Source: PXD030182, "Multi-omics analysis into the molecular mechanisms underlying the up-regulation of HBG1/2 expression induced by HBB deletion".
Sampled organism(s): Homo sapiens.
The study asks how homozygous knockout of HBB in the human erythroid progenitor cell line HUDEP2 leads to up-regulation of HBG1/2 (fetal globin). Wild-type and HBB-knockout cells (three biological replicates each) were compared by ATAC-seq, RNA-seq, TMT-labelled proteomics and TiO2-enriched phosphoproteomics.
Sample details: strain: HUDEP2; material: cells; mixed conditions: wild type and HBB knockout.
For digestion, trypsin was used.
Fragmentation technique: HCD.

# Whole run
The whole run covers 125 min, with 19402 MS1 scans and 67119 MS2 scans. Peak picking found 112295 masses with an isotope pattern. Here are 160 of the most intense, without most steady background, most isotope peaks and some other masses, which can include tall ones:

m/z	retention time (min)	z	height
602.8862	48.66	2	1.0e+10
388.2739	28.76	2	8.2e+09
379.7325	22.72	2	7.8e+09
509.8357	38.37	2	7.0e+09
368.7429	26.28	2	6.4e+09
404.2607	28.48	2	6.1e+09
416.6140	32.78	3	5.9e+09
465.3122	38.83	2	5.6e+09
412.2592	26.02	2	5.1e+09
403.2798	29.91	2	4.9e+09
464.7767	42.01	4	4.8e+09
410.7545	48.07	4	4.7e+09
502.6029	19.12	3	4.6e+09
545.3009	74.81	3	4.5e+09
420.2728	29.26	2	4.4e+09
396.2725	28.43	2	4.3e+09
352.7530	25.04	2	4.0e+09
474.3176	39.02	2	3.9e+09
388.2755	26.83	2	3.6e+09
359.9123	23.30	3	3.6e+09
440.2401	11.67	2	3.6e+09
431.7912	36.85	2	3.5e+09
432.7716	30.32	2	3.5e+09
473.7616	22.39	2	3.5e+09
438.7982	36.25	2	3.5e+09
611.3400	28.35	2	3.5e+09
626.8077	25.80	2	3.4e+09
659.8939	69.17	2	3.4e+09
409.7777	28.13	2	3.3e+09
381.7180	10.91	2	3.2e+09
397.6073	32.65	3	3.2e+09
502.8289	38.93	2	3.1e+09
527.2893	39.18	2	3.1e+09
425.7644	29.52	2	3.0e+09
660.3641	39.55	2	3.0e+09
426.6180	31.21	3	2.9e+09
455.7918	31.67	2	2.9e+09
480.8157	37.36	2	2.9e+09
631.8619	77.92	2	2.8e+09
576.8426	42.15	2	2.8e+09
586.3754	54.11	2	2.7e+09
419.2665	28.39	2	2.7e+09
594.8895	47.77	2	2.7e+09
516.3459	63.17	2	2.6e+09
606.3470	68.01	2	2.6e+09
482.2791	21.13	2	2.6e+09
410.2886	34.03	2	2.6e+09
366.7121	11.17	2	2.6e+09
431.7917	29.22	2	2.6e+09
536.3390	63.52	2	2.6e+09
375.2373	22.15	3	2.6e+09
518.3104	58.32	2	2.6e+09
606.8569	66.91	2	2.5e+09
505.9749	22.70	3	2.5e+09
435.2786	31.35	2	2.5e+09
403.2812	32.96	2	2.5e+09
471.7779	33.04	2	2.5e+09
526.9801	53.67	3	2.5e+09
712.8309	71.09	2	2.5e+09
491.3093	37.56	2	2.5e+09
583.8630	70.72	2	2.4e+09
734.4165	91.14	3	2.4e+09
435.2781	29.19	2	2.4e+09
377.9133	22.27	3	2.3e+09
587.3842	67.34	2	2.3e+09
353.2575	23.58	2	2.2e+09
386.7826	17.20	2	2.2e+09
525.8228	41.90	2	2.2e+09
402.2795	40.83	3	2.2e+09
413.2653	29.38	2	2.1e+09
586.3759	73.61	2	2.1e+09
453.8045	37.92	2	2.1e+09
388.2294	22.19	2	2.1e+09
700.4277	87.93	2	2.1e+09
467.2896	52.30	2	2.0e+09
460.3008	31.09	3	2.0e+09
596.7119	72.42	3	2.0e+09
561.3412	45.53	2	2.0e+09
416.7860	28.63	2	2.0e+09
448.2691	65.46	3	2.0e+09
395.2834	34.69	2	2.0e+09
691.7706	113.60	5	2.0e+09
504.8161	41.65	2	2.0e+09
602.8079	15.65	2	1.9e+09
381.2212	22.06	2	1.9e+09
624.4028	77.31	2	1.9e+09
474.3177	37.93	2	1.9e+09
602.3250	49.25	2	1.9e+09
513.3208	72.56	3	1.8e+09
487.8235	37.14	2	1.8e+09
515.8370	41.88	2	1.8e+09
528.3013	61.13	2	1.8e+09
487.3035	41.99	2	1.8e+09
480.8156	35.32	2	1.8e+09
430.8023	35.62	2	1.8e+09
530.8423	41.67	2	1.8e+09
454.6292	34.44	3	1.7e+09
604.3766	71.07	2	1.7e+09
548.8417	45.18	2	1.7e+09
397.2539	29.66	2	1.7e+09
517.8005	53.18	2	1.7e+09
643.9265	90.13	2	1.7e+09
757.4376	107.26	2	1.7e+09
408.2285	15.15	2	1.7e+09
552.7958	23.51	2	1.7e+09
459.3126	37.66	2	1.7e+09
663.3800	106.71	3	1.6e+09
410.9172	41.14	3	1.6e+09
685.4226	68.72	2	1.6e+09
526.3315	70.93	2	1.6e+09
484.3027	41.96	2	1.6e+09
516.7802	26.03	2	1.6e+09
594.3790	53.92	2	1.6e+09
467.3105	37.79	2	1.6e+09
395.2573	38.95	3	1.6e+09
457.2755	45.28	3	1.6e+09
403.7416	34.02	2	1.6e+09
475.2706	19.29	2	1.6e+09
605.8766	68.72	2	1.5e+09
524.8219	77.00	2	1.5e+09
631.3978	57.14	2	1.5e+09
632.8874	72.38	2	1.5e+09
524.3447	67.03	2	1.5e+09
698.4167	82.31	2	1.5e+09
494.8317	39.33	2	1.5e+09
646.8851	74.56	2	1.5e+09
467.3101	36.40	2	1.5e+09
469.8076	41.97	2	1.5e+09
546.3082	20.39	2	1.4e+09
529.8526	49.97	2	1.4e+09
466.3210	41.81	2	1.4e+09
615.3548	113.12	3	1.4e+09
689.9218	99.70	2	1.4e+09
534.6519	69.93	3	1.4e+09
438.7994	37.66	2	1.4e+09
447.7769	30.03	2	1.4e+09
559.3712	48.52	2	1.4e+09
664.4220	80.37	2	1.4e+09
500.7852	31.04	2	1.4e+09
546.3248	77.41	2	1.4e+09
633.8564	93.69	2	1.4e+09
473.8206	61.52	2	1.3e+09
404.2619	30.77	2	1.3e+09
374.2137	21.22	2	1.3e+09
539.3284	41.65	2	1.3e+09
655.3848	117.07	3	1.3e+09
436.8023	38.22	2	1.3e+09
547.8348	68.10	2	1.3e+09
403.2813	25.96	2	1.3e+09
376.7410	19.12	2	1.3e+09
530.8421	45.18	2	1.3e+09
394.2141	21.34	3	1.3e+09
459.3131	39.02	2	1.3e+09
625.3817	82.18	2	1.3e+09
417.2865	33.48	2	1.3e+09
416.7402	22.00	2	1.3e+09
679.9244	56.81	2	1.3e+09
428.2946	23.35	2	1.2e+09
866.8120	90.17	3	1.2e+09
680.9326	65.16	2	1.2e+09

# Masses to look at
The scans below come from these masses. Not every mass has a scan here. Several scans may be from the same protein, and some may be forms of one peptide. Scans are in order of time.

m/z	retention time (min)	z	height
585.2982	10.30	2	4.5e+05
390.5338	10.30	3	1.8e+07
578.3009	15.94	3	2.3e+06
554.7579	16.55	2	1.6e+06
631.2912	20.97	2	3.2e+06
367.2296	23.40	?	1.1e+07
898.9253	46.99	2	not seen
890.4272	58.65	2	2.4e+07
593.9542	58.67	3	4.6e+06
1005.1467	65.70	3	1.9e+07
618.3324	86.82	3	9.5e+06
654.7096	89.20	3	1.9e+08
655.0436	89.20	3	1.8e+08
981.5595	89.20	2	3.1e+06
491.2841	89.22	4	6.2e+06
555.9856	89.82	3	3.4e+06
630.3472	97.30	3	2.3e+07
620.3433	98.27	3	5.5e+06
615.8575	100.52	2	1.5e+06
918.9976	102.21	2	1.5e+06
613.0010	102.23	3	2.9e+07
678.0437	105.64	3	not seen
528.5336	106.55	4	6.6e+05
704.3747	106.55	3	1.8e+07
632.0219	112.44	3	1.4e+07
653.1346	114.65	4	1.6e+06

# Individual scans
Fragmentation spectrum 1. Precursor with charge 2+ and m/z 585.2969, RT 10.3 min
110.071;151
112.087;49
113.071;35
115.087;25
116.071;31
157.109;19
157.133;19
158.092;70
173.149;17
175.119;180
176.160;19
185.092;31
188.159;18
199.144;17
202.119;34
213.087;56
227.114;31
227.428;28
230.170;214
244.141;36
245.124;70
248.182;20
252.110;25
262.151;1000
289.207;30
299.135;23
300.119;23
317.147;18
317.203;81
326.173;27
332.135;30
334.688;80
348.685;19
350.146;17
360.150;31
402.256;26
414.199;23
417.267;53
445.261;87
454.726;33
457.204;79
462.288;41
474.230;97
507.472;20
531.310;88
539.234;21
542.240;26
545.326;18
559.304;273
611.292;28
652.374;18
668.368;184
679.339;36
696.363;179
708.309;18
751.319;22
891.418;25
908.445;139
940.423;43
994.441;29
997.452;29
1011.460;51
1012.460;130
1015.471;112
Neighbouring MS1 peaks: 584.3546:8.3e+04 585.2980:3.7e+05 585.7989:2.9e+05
Putative peptide: [TMT6plex]-SQNHPDSR (confident)
Fragment annotation: 262.151 y2 | 559.304 b3 | 230.170 whole tag | 668.368 a4 | 175.119 y1 | 696.363 b4 | 110.071 imm. H | 908.445 b6 | 474.230 y4 | 531.310 a3 | 445.261 b2 | 317.203 b1 | 457.204 y4-NH3 | 245.124 y2-NH3 | 158.092 y1-NH3 | 213.087 internal PD | 417.267 a2 | 112.087 imm. R-NH3 | 244.141 y2-H2O | 679.339 b4-NH3 | 454.726 b6++ | 360.150 y3-NH3 | 185.092 internal PD-CO | 289.207 a1 | 611.292 y5 | 252.110 internal NH | 891.418 b6-NH3 | 300.119 internal PDS | 348.685 b4++ | 157.109 y1-H2O | 708.309 y6-NH3 | 350.146 internal HPD

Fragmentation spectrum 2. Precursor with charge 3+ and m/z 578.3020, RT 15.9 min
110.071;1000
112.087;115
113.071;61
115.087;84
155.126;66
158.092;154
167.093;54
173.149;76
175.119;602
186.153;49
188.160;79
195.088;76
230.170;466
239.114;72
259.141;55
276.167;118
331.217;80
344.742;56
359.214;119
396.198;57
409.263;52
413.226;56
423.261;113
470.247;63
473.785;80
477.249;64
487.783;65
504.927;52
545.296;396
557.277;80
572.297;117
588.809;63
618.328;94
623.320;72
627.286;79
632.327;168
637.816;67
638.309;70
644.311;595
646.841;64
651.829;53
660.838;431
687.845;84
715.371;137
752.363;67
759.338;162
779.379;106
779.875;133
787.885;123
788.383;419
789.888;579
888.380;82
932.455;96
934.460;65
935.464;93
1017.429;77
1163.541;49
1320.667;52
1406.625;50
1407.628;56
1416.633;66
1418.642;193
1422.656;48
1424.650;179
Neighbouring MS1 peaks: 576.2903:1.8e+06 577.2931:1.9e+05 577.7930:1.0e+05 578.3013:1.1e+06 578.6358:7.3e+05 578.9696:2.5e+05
Putative peptide: [TMT6plex]-EK[TMT6plex]EEDSSGHTR (confident)
Fragment annotation: 110.071 imm. H | 175.119 y1 | 644.311 y6 | 230.170 whole tag | 660.838 b8++ | 545.296 b5++ | 632.327 b7++ | 759.338 y7 | 158.092 y1-NH3 | 359.214 b1 | 276.167 y2 | 572.297 precursor-H2O+++ | 112.087 imm. R-NH3 | 423.261 b3++ | 687.845 y10++ | 888.380 y8 | 557.277 y5 | 331.217 a1 | 627.286 y6-NH3 | 1017.429 y9 | 195.088 internal GH | 239.114 internal HT | 623.320 b7-H2O++ | 487.783 b4++ | 470.247 y4 | 588.809 b6++ | 396.198 y3-NH3 | 413.226 y3 | 259.141 y2-NH3 | 167.093 internal GH-CO | 651.829 b8-H2O++ | 1320.667 b8

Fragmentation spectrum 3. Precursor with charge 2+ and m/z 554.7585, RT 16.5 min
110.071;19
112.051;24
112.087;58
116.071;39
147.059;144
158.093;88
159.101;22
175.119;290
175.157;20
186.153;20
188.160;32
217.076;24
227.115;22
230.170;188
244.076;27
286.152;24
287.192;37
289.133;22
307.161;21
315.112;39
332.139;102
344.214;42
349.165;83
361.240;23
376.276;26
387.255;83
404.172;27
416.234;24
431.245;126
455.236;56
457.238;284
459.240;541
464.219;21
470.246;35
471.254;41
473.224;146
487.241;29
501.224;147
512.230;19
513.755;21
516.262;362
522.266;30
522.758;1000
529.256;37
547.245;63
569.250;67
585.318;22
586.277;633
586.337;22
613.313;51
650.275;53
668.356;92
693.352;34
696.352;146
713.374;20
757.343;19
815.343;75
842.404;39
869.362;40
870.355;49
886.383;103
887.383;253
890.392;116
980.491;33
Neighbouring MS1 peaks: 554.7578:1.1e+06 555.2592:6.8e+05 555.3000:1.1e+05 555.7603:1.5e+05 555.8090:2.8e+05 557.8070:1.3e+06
Putative peptide: [+229.1629]-GGDGPM[+15.9949]C[+71.0371]R (probable)
Fragment annotation: 522.758 precursor-CH4SO++ | 586.277 y5-CH4SO | 459.240 b3 | 516.262 b4 | 175.119 y1 | 230.170 whole tag | 696.352 b6-CH4SO | 431.245 a3 | 332.139 y2-NH3 | 158.093 y1-NH3 | 349.165 y2 | 112.087 imm. R-NH3 | 650.275 y5 | 613.313 b5 | 344.214 b2 | 529.256 y4-CH4SO | 287.192 b1 | 585.318 a5

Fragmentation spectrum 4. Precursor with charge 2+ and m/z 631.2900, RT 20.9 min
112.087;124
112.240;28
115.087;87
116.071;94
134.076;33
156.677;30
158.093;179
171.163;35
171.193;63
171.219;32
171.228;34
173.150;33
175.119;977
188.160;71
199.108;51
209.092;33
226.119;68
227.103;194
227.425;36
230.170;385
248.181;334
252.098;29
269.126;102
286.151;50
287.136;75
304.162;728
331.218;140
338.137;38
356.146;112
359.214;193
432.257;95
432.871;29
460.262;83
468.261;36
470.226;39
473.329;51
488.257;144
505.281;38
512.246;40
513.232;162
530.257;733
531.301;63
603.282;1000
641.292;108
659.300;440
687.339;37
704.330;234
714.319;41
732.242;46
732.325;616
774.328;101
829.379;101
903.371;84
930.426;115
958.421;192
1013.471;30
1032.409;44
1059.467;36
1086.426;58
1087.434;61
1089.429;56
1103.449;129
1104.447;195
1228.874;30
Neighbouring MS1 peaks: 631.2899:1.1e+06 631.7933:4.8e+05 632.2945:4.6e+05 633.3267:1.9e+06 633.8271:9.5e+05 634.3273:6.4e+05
Putative peptide: [TMT6plex]-EEDEPEER (confident)
Fragment annotation: 603.282 b3 | 175.119 y1 | 530.257 y4 | 304.162 y2 | 732.325 b4 | 659.300 y5 | 230.170 whole tag | 704.330 a4 | 227.103 internal EP | 359.214 b1 | 958.421 b6 | 158.093 y1-NH3 | 513.232 y4-NH3 | 488.257 b2 | 331.218 a1 | 112.087 imm. R-NH3 | 930.426 a6 | 356.146 internal EPE | 641.292 y5-H2O | 774.328 y6 | 829.379 b5 | 903.371 y7 | 460.262 a2 | 287.136 y2-NH3 | 199.108 internal EP-CO | 286.151 y2-H2O | 714.319 b4-H2O | 512.246 y4-H2O | 338.137 internal EPE-H2O | 209.092 internal EP-H2O

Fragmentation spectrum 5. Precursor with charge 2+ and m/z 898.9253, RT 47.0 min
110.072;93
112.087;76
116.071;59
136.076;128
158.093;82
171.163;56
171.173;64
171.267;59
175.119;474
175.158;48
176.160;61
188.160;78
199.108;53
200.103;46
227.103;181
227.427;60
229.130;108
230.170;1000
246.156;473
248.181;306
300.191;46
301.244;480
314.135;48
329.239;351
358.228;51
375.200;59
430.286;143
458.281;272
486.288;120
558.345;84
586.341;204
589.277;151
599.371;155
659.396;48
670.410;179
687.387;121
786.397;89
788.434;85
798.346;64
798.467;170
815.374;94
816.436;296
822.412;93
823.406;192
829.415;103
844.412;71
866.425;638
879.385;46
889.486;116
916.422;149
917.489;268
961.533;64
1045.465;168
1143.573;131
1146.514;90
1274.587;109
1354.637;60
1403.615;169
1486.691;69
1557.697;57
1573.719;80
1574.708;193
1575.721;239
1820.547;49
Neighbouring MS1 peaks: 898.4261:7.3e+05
Putative peptide: [TMT6plex]-VEQTETPEM[Oxidation]MEAR via the M+1 peak (possible) or [TMT6plex]-VEQTETPEMM[Oxidation]EAR via the M+1 peak (possible)
The peaks do not settle the modification site.
Fragment annotation (first sequence): 230.170 whole tag | 866.425 precursor-CH4SO++ | 301.244 a1 | 175.119 y1 | 246.156 y2 | 329.239 b1 | 816.436 b5 | 458.281 b2 | 917.489 b6 | 586.341 b3 | 1403.615 y12-CH4SO | 1045.465 y9-CH4SO | 589.277 y5-CH4SO | 916.422 y8-CH4SO | 430.286 a2 | 1143.573 b8 | 687.387 b4 | 889.486 a6 | 229.130 y2-NH3 | 815.374 y7-CH4SO | 1146.514 y10-CH4SO | 788.434 a5 | 558.345 a3 | 158.093 y1-NH3 | 112.087 imm. R-NH3 | 1486.691 b11-CH4SO | 375.200 y3 | 659.396 a4

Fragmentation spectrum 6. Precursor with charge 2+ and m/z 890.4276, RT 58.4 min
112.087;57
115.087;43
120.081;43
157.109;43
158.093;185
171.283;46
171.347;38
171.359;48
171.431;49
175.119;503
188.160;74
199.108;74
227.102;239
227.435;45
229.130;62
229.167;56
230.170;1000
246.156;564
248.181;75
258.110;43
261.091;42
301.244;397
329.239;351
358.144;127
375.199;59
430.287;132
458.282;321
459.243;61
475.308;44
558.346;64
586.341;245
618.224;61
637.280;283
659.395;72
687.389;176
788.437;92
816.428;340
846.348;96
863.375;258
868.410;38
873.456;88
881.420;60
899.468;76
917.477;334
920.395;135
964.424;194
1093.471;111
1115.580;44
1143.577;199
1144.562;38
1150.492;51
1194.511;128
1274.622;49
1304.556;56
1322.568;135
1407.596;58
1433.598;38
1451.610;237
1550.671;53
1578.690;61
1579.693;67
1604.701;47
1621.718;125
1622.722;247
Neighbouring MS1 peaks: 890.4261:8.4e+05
Putative peptide: [TMT6plex]-VEQTETPEMMEAR (confident)
Fragment annotation: 230.170 whole tag | 246.156 y2 | 175.119 y1 | 301.244 a1 | 329.239 b1 | 816.428 b5 | 917.477 b6 | 458.282 b2 | 637.280 y5 | 863.375 y7 | 586.341 b3 | 227.102 internal PE | 1451.610 y12 | 1143.577 b8 | 964.424 y8 | 158.093 y1-NH3 | 687.389 b4 | 1322.568 y11 | 430.287 a2 | 1194.511 y10 | 358.144 internal PEM | 1093.471 y9 | 846.348 y7-NH3 | 788.437 a5 | 899.468 b6-H2O | 199.108 internal TP | 659.395 a4 | 558.346 a3 | 229.130 y2-NH3 | 618.224 internal PEMME | 881.420 precursor-H2O++ | 375.199 y3 | 112.087 imm. R-NH3 | 1304.556 y11-H2O | 1274.622 b9 | 1115.580 a8 | 258.110 internal EQ | 157.109 y1-H2O | 261.091 internal EM | 1433.598 y12-H2O

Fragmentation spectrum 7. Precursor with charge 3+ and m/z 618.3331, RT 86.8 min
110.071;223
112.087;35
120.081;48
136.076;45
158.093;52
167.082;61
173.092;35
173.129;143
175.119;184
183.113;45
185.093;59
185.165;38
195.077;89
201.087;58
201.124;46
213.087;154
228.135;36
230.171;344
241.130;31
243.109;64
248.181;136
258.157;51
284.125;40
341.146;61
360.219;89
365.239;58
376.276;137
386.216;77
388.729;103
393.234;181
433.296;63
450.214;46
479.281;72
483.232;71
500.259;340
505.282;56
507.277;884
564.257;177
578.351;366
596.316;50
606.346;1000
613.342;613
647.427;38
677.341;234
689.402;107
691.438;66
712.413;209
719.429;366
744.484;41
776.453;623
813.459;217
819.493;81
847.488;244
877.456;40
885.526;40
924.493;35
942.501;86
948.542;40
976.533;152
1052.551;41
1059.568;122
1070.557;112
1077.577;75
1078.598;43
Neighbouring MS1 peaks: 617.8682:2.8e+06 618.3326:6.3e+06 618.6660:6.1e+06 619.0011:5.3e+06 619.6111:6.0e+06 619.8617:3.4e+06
Putative peptide: [TMT6plex]-YNVLGAETVLNQM[Oxidation]R (confident)
Fragment annotation: 606.346 b3 | 507.277 b2 | 776.453 b5 | 613.342 y5-CH4SO | 578.351 a3 | 719.429 b4 | 230.171 whole tag | 500.259 y4-CH4SO | 847.488 b6 | 677.341 y5 | 813.459 y7-CH4SO | 712.413 y6-CH4SO | 175.119 y1 | 393.234 b1 | 564.257 y4 | 976.533 b7 | 173.129 internal TV-CO | 1059.568 b8-H2O | 1070.557 y10-CH4SO | 942.501 y8-CH4SO | 819.493 a6 | 386.216 y3-CH4SO | 1077.577 b8 | 479.281 a2 | 691.438 a4 | 243.109 internal NQ | 365.239 a1 | 201.087 internal AE | 158.093 y1-NH3 | 258.157 y2-CH4SO | 201.124 internal TV | 450.214 y3 | 183.113 internal TV-H2O | 136.076 imm. Y | 877.456 y7 | 948.542 a7 | 228.135 internal LN | 112.087 imm. R-NH3 | 173.092 internal AE-CO

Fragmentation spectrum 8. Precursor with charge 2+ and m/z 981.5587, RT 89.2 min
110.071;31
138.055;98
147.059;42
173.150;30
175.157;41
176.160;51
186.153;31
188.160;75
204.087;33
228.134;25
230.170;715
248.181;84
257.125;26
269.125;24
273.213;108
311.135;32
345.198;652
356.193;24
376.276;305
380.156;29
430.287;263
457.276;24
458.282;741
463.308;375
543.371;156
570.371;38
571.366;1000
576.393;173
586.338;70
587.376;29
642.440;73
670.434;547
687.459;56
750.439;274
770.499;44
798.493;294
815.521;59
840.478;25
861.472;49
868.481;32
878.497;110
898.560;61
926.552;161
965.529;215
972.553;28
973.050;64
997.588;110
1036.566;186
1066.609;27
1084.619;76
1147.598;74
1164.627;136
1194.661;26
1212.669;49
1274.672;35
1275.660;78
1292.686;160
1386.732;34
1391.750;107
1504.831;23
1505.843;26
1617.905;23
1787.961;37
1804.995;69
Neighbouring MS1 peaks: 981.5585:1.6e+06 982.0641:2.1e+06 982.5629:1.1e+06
Putative peptide: [+229.1629]-DLLVQQASQC[+71.0371]LSK[+229.1629] (probable)
Fragment annotation: 571.366 b3 | 458.282 b2 | 230.170 whole tag | 345.198 b1 | 670.434 b4 | 463.308 y2 | 376.276 y1 | 798.493 b5 | 750.439 y4 | 430.287 a2 | 965.529 y6 | 1036.566 y7 | 576.393 y3 | 926.552 b6 | 1292.686 y9 | 543.371 a3 | 1164.627 y8 | 997.588 b7 | 878.497 y5 | 1391.750 y10 | 1275.660 y9-NH3 | 1084.619 b8 | 1147.598 y8-NH3 | 642.440 a4 | 973.050 precursor-NH3++ | 898.560 a6 | 1212.669 b9 | 861.472 y5-NH3 | 770.499 a5 | 1274.672 y9-H2O | 1386.732 b10 | 972.553 precursor-H2O++ | 1066.609 b8-H2O | 257.125 internal QQ | 1194.661 b9-H2O | 1505.843 y11 M+1 | 228.134 internal VQ | 356.193 internal VQQ | 1504.831 y11

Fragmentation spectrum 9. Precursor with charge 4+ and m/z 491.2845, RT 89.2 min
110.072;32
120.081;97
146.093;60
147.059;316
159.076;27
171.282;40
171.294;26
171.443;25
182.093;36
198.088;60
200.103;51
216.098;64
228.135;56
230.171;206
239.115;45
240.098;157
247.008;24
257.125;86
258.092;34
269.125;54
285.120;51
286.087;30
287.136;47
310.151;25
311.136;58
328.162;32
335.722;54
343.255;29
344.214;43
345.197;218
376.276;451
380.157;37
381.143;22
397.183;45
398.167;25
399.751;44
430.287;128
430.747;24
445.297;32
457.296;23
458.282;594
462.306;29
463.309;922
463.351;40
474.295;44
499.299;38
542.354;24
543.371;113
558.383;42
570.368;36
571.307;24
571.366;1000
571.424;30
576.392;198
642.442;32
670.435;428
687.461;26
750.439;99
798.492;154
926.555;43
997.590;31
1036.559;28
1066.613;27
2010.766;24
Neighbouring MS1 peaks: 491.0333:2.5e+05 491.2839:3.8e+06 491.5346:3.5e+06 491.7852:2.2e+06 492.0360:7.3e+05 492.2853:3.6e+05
The same neutral mass as scan 8, in a different charge state and at about the same time. Recurring here: scan 8's b5, b6, b7, y1, y2, y3, y4 and y7.
Putative peptide: [+229.1629]-DLLVQQASQC[+71.0371]LSK[+229.1629] (probable)
Fragment annotation: 571.366 b3 | 463.309 y2 | 458.282 b2 | 376.276 y1 | 670.435 b4 | 345.197 b1 | 230.171 whole tag | 576.392 y3 | 798.492 b5 | 430.287 a2 | 543.371 a3 | 750.439 y4 | 257.125 internal QQ | 216.098 internal SQ | 198.088 internal SQ-H2O | 228.135 internal VQ | 269.125 internal QAS-H2O | 200.103 internal QA | 287.136 internal QAS | 926.555 b6 | 558.383 y3-H2O | 642.442 a4 | 328.162 internal QQA | 445.297 y2-H2O | 997.590 b7 | 1036.559 y7 | 1066.613 b8-H2O | 159.076 internal AS | 430.747 y5-H2O++

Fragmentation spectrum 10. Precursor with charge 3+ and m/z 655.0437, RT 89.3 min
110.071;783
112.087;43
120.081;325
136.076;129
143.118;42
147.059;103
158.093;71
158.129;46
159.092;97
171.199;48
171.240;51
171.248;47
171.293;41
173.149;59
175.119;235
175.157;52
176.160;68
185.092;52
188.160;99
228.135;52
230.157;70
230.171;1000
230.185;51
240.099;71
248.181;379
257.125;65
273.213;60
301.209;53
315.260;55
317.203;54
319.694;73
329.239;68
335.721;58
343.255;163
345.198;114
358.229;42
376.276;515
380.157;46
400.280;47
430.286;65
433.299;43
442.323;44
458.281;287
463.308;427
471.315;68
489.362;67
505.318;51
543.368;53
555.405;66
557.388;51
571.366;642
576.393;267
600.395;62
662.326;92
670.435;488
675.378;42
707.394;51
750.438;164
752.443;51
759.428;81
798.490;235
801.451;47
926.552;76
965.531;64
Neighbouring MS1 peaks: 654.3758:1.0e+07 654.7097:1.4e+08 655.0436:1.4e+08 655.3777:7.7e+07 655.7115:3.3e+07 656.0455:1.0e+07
Putative peptide: [+229.1629]-DLLVQQASQC[+71.0371]LSK[+229.1629] via the M+1 peak (probable)
Fragment annotation: 230.171 whole tag | 571.366 b3 | 376.276 y1 | 670.435 b4 | 463.308 y2 | 458.281 b2 | 576.393 y3 | 798.490 b5 | 750.438 y4 | 345.198 b1 | 926.552 b6 | 430.286 a2 | 965.531 y6 | 317.203 a1 | 543.368 a3

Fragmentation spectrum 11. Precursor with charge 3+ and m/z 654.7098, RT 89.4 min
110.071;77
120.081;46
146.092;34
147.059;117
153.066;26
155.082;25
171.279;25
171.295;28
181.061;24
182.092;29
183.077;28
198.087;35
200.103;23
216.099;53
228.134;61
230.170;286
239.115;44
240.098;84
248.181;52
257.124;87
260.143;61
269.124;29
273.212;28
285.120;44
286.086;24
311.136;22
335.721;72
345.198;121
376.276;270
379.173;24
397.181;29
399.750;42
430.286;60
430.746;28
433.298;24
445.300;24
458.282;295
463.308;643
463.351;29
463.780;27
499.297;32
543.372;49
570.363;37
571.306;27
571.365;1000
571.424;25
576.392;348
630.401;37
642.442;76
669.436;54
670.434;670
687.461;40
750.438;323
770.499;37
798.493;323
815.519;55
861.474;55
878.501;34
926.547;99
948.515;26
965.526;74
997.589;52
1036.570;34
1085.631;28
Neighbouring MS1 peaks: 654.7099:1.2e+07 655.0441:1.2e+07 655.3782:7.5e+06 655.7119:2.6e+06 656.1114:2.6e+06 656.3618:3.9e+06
The same neutral mass as scan 9, in a different charge state and at about the same time. The peaks in common include that scan's b5, b6, b7, y1, y2, y3, y4 and y7.
Putative peptide: [+229.1629]-DLLVQQASQC[+71.0371]LSK[+229.1629] (probable)
Fragment annotation: 571.365 b3 | 670.434 b4 | 463.308 y2 | 576.392 y3 | 750.438 y4 | 798.493 b5 | 458.282 b2 | 230.170 whole tag | 376.276 y1 | 345.198 b1 | 926.547 b6 | 257.124 internal QQ | 642.442 a4 | 965.526 y6 | 228.134 internal VQ | 430.286 a2 | 861.474 y5-NH3 | 216.099 internal SQ | 997.589 b7 | 543.372 a3 | 770.499 a5 | 198.087 internal SQ-H2O | 1036.570 y7 | 878.501 y5 | 430.746 y5-H2O++ | 445.300 y2-H2O | 200.103 internal QA

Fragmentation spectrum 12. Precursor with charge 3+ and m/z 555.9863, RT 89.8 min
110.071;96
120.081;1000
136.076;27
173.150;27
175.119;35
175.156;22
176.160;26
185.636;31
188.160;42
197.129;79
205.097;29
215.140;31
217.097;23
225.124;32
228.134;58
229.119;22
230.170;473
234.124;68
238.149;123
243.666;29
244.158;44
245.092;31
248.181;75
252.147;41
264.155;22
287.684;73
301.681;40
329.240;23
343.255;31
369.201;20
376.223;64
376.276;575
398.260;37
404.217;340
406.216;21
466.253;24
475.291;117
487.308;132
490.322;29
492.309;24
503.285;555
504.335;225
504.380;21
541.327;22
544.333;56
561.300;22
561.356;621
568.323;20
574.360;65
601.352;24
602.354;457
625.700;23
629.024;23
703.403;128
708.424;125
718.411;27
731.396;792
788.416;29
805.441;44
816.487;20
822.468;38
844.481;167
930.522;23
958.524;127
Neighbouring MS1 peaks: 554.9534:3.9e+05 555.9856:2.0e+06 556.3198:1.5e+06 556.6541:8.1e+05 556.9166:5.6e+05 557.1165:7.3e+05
Putative peptide: [+229.1629]-C[+71.0371]VVELNFGQK[+229.1629] (probable)
Fragment annotation: 120.081 imm. F | 731.396 b4 | 561.356 y3 | 376.276 y1 | 503.285 b2 | 230.170 whole tag | 602.354 b3 | 404.217 b1 | 504.335 y2 | 844.481 b5 | 487.308 y2-NH3 | 703.403 a4 | 958.524 b6 | 708.424 y4 | 475.291 a2 | 574.360 a3 | 376.223 a1 | 228.134 internal LN | 544.333 y3-NH3 | 805.441 y5-NH3 | 244.158 y2-NH3++ | 822.468 y5 | 205.097 internal FG | 229.119 internal VE | 816.487 a5

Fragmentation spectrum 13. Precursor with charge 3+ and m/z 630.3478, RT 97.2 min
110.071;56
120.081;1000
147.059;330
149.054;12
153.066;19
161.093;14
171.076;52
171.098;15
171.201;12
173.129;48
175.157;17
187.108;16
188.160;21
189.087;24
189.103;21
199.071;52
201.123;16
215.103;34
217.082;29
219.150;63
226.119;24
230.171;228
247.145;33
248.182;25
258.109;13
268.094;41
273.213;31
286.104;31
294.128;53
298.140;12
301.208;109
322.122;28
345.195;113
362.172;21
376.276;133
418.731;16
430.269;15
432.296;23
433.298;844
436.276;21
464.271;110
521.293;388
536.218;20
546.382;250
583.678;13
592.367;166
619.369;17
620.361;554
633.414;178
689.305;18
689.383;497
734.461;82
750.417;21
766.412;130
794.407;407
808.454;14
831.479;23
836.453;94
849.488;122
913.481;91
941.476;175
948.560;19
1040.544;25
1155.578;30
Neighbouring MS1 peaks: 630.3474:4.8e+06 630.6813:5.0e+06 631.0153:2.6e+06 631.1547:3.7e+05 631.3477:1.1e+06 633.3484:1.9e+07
Putative peptide: [+229.1629]-AYGVC[+71.0371]FVDTSLGK[+229.1629] (probable)
Fragment annotation: 120.081 imm. F | 433.298 y2 | 620.361 b4 | 794.407 b5 | 521.293 b3 | 546.382 y3 | 230.171 whole tag | 633.414 y4 | 941.476 b6 | 592.367 a4 | 376.276 y1 | 766.412 a5 | 849.488 y6 | 464.271 b2 | 301.208 b1 | 913.481 a6 | 734.461 y5 | 219.150 internal FV-CO | 294.128 internal C[+71.0371]F-CO | 199.071 internal DT-H2O | 171.076 internal TS-H2O | 173.129 internal SL-CO | 215.103 internal VD | 247.145 internal FV | 273.213 a1 | 1155.578 b8 | 217.082 internal DT | 322.122 internal C[+71.0371]F | 1040.544 b7 | 189.087 internal TS | 831.479 y6-H2O | 362.172 internal FVD | 436.276 a2 | 536.218 internal C[+71.0371]FVD | 948.560 y7 | 187.108 internal VD-CO | 201.123 internal SL | 161.093 internal TS-CO

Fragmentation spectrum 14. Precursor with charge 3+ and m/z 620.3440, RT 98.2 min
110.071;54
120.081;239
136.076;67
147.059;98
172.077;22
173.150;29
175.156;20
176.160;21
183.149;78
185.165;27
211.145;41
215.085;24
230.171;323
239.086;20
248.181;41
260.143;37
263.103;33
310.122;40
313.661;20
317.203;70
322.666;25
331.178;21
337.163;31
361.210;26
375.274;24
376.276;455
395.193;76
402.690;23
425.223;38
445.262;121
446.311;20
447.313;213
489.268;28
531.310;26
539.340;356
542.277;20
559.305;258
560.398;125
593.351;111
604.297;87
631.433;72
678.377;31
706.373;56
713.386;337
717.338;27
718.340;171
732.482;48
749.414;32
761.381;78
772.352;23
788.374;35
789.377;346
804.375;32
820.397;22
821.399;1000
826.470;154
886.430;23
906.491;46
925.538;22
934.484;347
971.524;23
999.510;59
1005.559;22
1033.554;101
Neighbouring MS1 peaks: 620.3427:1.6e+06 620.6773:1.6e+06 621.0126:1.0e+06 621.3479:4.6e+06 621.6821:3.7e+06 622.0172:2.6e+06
Putative peptide: [+229.1629]-SQNFDLVIC[+71.0371]YK[+229.1629] (probable)
Fragment annotation: 821.399 b5 | 376.276 y1 | 539.340 y2 | 934.484 b6 | 713.386 y3 | 230.171 whole tag | 559.305 b3 | 120.081 imm. F | 826.470 y4 | 445.262 b2 | 1033.554 b7 | 317.203 b1 | 136.076 imm. Y | 706.373 b4 | 906.491 a6 | 263.103 internal FD | 804.375 b5-NH3 | 678.377 a4 | 531.310 a3 | 925.538 y5 | 1005.559 a7 | 542.277 b3-NH3

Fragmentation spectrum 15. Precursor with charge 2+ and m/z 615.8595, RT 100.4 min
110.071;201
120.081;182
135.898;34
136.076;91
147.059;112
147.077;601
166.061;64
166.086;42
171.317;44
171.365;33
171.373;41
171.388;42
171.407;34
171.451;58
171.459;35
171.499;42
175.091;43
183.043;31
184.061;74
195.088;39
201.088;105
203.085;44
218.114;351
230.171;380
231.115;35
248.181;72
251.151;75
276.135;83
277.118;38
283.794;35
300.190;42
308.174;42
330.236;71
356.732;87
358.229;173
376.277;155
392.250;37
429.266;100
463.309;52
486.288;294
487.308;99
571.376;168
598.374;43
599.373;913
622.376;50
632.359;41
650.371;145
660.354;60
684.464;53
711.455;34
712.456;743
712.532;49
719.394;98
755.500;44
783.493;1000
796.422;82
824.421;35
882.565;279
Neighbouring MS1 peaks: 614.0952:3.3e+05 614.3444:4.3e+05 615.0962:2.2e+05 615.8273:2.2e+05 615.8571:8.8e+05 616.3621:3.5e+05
Putative peptide: [TMT6plex]-QAGLLAVMAQ (confident)
Fragment annotation: 783.493 b6 | 599.373 b4 | 712.456 b5 | 147.077 y1 | 230.171 whole tag | 218.114 y2 | 486.288 b3 | 882.565 b7 | 358.229 b1 | 571.376 a4 | 201.088 y2-NH3 | 429.266 b2 | 330.236 a1 | 684.464 a5 | 755.500 a6 | 203.085 internal MA | 175.091 internal MA-CO | 231.115 internal VM

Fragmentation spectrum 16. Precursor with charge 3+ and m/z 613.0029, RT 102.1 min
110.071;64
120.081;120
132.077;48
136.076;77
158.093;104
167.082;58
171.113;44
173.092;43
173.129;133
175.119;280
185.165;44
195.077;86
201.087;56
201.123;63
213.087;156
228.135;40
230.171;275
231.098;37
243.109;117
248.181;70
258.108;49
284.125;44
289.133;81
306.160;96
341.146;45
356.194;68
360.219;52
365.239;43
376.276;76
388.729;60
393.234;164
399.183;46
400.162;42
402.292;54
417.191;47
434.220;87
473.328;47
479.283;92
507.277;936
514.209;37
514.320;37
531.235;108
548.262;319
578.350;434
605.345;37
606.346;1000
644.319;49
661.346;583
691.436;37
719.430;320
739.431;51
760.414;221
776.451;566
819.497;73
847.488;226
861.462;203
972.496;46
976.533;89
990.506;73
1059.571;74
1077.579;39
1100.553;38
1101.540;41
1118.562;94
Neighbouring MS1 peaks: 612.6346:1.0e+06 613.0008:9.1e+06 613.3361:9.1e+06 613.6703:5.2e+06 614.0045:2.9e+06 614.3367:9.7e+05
Relative to scan 7, this peptide measures about 15.99 Da lighter. Shared peaks include scan 7's b2, b3, b4, b5, b6, b7, b8 and y1. Shifted by that mass: scan 7's y3 to 434.220, y4 to 548.262, y5 to 661.346, y7 to 861.462.
Putative peptide: [TMT6plex]-YNVLGAETVLNQMR (confident)
Fragment annotation: 606.346 b3 | 507.277 b2 | 661.346 y5 | 776.451 b5 | 578.350 a3 | 719.430 b4 | 548.262 y4 | 175.119 y1 | 230.171 whole tag | 847.488 b6 | 760.414 y6 | 861.462 y7 | 393.234 b1 | 213.087 internal ET-H2O | 173.129 internal TV-CO | 243.109 internal NQ | 531.235 y4-NH3 | 158.093 y1-NH3 | 306.160 y2 | 1118.562 y10 | 479.283 a2 | 976.533 b7 | 434.220 y3 | 289.133 y2-NH3 | 136.076 imm. Y | 1059.571 b8-H2O | 990.506 y8 | 819.497 a6 | 356.194 internal LNQ | 201.123 internal TV | 201.087 internal AE | 258.108 internal GAE | 644.319 y5-NH3 | 417.191 y3-NH3 | 972.496 y8-H2O | 171.113 internal LG | 173.092 internal AE-CO | 365.239 a1 | 1101.540 y10-NH3 | 228.135 internal LN | 1077.579 b8 | 1100.553 y10-H2O | 231.098 internal ET | 691.436 a4

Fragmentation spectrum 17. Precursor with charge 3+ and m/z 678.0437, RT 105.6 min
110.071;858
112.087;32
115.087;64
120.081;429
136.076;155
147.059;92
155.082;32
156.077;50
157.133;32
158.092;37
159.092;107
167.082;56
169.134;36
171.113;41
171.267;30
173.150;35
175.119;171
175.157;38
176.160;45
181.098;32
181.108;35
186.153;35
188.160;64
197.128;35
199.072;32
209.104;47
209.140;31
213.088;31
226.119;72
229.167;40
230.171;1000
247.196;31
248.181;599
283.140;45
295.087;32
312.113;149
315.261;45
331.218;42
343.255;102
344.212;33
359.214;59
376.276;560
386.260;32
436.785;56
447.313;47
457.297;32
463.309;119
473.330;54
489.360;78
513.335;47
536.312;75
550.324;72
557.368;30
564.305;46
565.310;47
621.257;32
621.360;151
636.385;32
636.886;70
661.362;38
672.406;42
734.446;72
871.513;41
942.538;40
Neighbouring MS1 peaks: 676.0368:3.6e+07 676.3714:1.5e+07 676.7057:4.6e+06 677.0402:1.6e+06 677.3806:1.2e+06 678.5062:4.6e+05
Putative peptide: not identified

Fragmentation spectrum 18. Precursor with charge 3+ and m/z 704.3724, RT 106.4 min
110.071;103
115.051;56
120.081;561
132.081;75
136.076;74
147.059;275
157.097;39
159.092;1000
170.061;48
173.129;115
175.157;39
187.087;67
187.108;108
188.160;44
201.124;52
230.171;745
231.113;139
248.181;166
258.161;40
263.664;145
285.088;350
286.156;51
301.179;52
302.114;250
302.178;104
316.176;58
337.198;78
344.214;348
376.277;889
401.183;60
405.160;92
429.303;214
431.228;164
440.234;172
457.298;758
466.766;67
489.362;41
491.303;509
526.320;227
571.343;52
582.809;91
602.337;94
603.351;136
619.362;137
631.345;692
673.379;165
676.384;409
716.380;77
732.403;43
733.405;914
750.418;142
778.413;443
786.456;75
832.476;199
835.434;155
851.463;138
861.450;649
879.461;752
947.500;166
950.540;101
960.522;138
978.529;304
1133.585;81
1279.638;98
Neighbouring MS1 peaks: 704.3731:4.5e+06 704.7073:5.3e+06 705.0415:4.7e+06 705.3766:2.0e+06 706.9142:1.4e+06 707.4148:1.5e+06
Putative peptide: [+229.1629]-NIC[+71.0371]FTVWDVGGQDK[+229.1629] (probable)
Fragment annotation: 159.092 imm. W | 733.405 y5 | 376.277 y1 | 457.298 b2 | 879.461 b5 | 230.171 whole tag | 631.345 b3 | 861.450 b5-H2O | 120.081 imm. F | 491.303 y2 | 778.413 b4 | 676.384 y4 | 344.214 b1 | 978.529 b6 | 302.114 internal WD | 429.303 a2 | 832.476 y6 | 947.500 y7 | 750.418 a4 | 851.463 a5 | 960.522 b6-H2O | 619.362 y3 | 603.351 a3 | 173.129 internal TV-CO | 950.540 a6 | 1279.638 b8 | 602.337 y3-NH3 | 1133.585 y8 | 716.380 y5-NH3 | 401.183 internal VWD | 115.051 internal GG | 201.124 internal TV | 301.179 y3-H2O++ | 286.156 internal VW | 258.161 internal VW-CO | 157.097 internal VG

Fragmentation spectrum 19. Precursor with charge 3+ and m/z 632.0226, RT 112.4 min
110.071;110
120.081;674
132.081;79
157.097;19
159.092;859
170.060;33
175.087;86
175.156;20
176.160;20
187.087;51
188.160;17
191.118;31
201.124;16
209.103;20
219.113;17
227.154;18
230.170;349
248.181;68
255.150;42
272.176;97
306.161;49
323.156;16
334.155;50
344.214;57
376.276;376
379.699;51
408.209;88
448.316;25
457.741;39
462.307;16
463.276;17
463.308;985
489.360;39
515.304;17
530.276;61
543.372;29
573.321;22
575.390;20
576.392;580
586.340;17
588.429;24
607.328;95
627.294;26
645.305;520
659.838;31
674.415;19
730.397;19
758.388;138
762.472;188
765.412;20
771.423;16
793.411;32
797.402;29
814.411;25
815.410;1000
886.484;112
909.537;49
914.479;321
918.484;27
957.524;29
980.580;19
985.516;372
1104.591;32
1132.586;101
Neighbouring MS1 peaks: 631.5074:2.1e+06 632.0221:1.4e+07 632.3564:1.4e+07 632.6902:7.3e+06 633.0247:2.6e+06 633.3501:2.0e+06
Putative peptide: [TMT6plex]-NGEDLGVAFWISK[TMT6plex] (confident)
Fragment annotation: 815.410 b6 | 463.308 y2 | 159.092 imm. W | 120.081 imm. F | 576.392 y3 | 645.305 b4 | 376.276 y1 | 985.516 b8 | 230.170 whole tag | 914.479 b7 | 762.472 y4 | 758.388 b5 | 886.484 a7 | 1132.586 b9 | 530.276 b3 | 344.214 b1 | 334.155 internal FW | 306.161 internal FW-CO | 909.537 y5 | 1104.591 a9 | 191.118 internal AF-CO | 797.402 b6-H2O | 957.524 a8 | 627.294 b4-H2O | 157.097 internal GV | 980.580 y6 | 730.397 a5 | 219.113 internal AF | 201.124 internal IS

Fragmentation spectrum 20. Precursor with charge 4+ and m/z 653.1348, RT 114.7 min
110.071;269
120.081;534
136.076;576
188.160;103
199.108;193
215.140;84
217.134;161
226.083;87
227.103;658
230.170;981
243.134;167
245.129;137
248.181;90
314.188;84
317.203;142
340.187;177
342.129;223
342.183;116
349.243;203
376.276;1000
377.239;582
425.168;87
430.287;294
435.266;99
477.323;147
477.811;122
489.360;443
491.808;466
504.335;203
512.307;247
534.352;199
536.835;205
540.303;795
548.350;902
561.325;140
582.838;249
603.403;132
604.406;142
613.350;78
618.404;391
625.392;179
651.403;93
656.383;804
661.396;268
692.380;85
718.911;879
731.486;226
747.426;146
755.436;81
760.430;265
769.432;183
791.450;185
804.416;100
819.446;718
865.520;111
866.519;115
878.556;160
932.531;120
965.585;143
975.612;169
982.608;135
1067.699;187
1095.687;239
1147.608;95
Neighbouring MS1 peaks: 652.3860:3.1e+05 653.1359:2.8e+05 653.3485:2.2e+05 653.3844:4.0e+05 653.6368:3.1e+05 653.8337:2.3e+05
Putative peptide: [+229.1629]-C[+71.0371]RPVILLPEDTPPFLELK[+229.1629] (probable)
Fragment annotation: 376.276 y1 | 230.170 whole tag | 548.350 b7++ | 718.911 b10++ | 120.081 imm. F | 491.808 b6++ | 489.360 y2 | 618.404 y3 | 661.396 b9++ | 760.430 b11-H2O++ | 1095.687 b7 | 731.486 y4 | 342.129 internal PED | 536.835 y7++ | 1067.699 a7 | 769.432 b11++ | 340.187 internal LPE | 975.612 y6 | 878.556 y5 | 965.585 b6-NH3 | 982.608 b6 | 342.183 internal PPF | 435.266 b5++

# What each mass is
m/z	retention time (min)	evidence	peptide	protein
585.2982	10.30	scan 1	[TMT6plex]-SQNHPDSR	MSH6
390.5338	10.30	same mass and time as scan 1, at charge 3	[TMT6plex]-SQNHPDSR	MSH6
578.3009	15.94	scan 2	[TMT6plex]-EK[TMT6plex]EEDSSGHTR	MSH6
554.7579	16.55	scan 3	[+229.1629]-GGDGPM[+15.9949]C[+71.0371]R	MSH6
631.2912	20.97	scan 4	[TMT6plex]-EEDEPEER	HNRNPUL2
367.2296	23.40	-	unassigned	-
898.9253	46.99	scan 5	[TMT6plex]-VEQTETPEM[Oxidation]MEAR via the M+1 peak (site uncertain)	MSH6
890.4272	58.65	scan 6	[TMT6plex]-VEQTETPEMMEAR	MSH6
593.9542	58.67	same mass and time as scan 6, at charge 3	[TMT6plex]-VEQTETPEMMEAR	MSH6
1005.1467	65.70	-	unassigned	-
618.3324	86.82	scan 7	[TMT6plex]-YNVLGAETVLNQM[Oxidation]R	HNRNPUL2
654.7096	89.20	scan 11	[+229.1629]-DLLVQQASQC[+71.0371]LSK[+229.1629]	HNRNPUL2
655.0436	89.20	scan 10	[+229.1629]-DLLVQQASQC[+71.0371]LSK[+229.1629] via the M+1 peak	HNRNPUL2
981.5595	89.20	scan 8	[+229.1629]-DLLVQQASQC[+71.0371]LSK[+229.1629]	HNRNPUL2
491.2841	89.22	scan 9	[+229.1629]-DLLVQQASQC[+71.0371]LSK[+229.1629]	HNRNPUL2
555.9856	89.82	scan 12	[+229.1629]-C[+71.0371]VVELNFGQK[+229.1629]	HNRNPUL2
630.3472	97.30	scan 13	[+229.1629]-AYGVC[+71.0371]FVDTSLGK[+229.1629]	MSH6
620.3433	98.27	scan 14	[+229.1629]-SQNFDLVIC[+71.0371]YK[+229.1629]	MSH6
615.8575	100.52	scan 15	[TMT6plex]-QAGLLAVMAQ	MSH6
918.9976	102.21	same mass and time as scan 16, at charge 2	[TMT6plex]-YNVLGAETVLNQMR	HNRNPUL2
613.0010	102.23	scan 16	[TMT6plex]-YNVLGAETVLNQMR	HNRNPUL2
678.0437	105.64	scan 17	unassigned	-
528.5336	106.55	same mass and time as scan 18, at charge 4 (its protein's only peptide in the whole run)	[+229.1629]-NIC[+71.0371]FTVWDVGGQDK[+229.1629]	ARF5 (rests on one peptide)
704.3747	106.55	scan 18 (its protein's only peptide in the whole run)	[+229.1629]-NIC[+71.0371]FTVWDVGGQDK[+229.1629]	ARF5 (rests on one peptide)
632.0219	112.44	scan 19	[TMT6plex]-NGEDLGVAFWISK[TMT6plex]	HNRNPUL2
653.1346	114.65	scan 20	[+229.1629]-C[+71.0371]RPVILLPEDTPPFLELK[+229.1629]	MSH6

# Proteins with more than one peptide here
- Scans 1, 2, 3, 5, 6, 13, 14, 15 and 20: 8 peptides of DNA mismatch repair protein Msh6 (MSH6, P52701). These scans cover residues 418-428, 483-495, 544-567, 834-841, 1069-1092 and 1146-1155 of its 1360 residues.
- Scans 4, 7, 8, 9, 10, 11, 12, 16 and 19: 5 peptides of Heterogeneous nuclear ribonucleoprotein U-like protein 2 (HNRNPUL2, Q1KMD3). These scans cover residues 153-160, 379-391, 408-417, 481-494 and 509-521 of its 747 residues.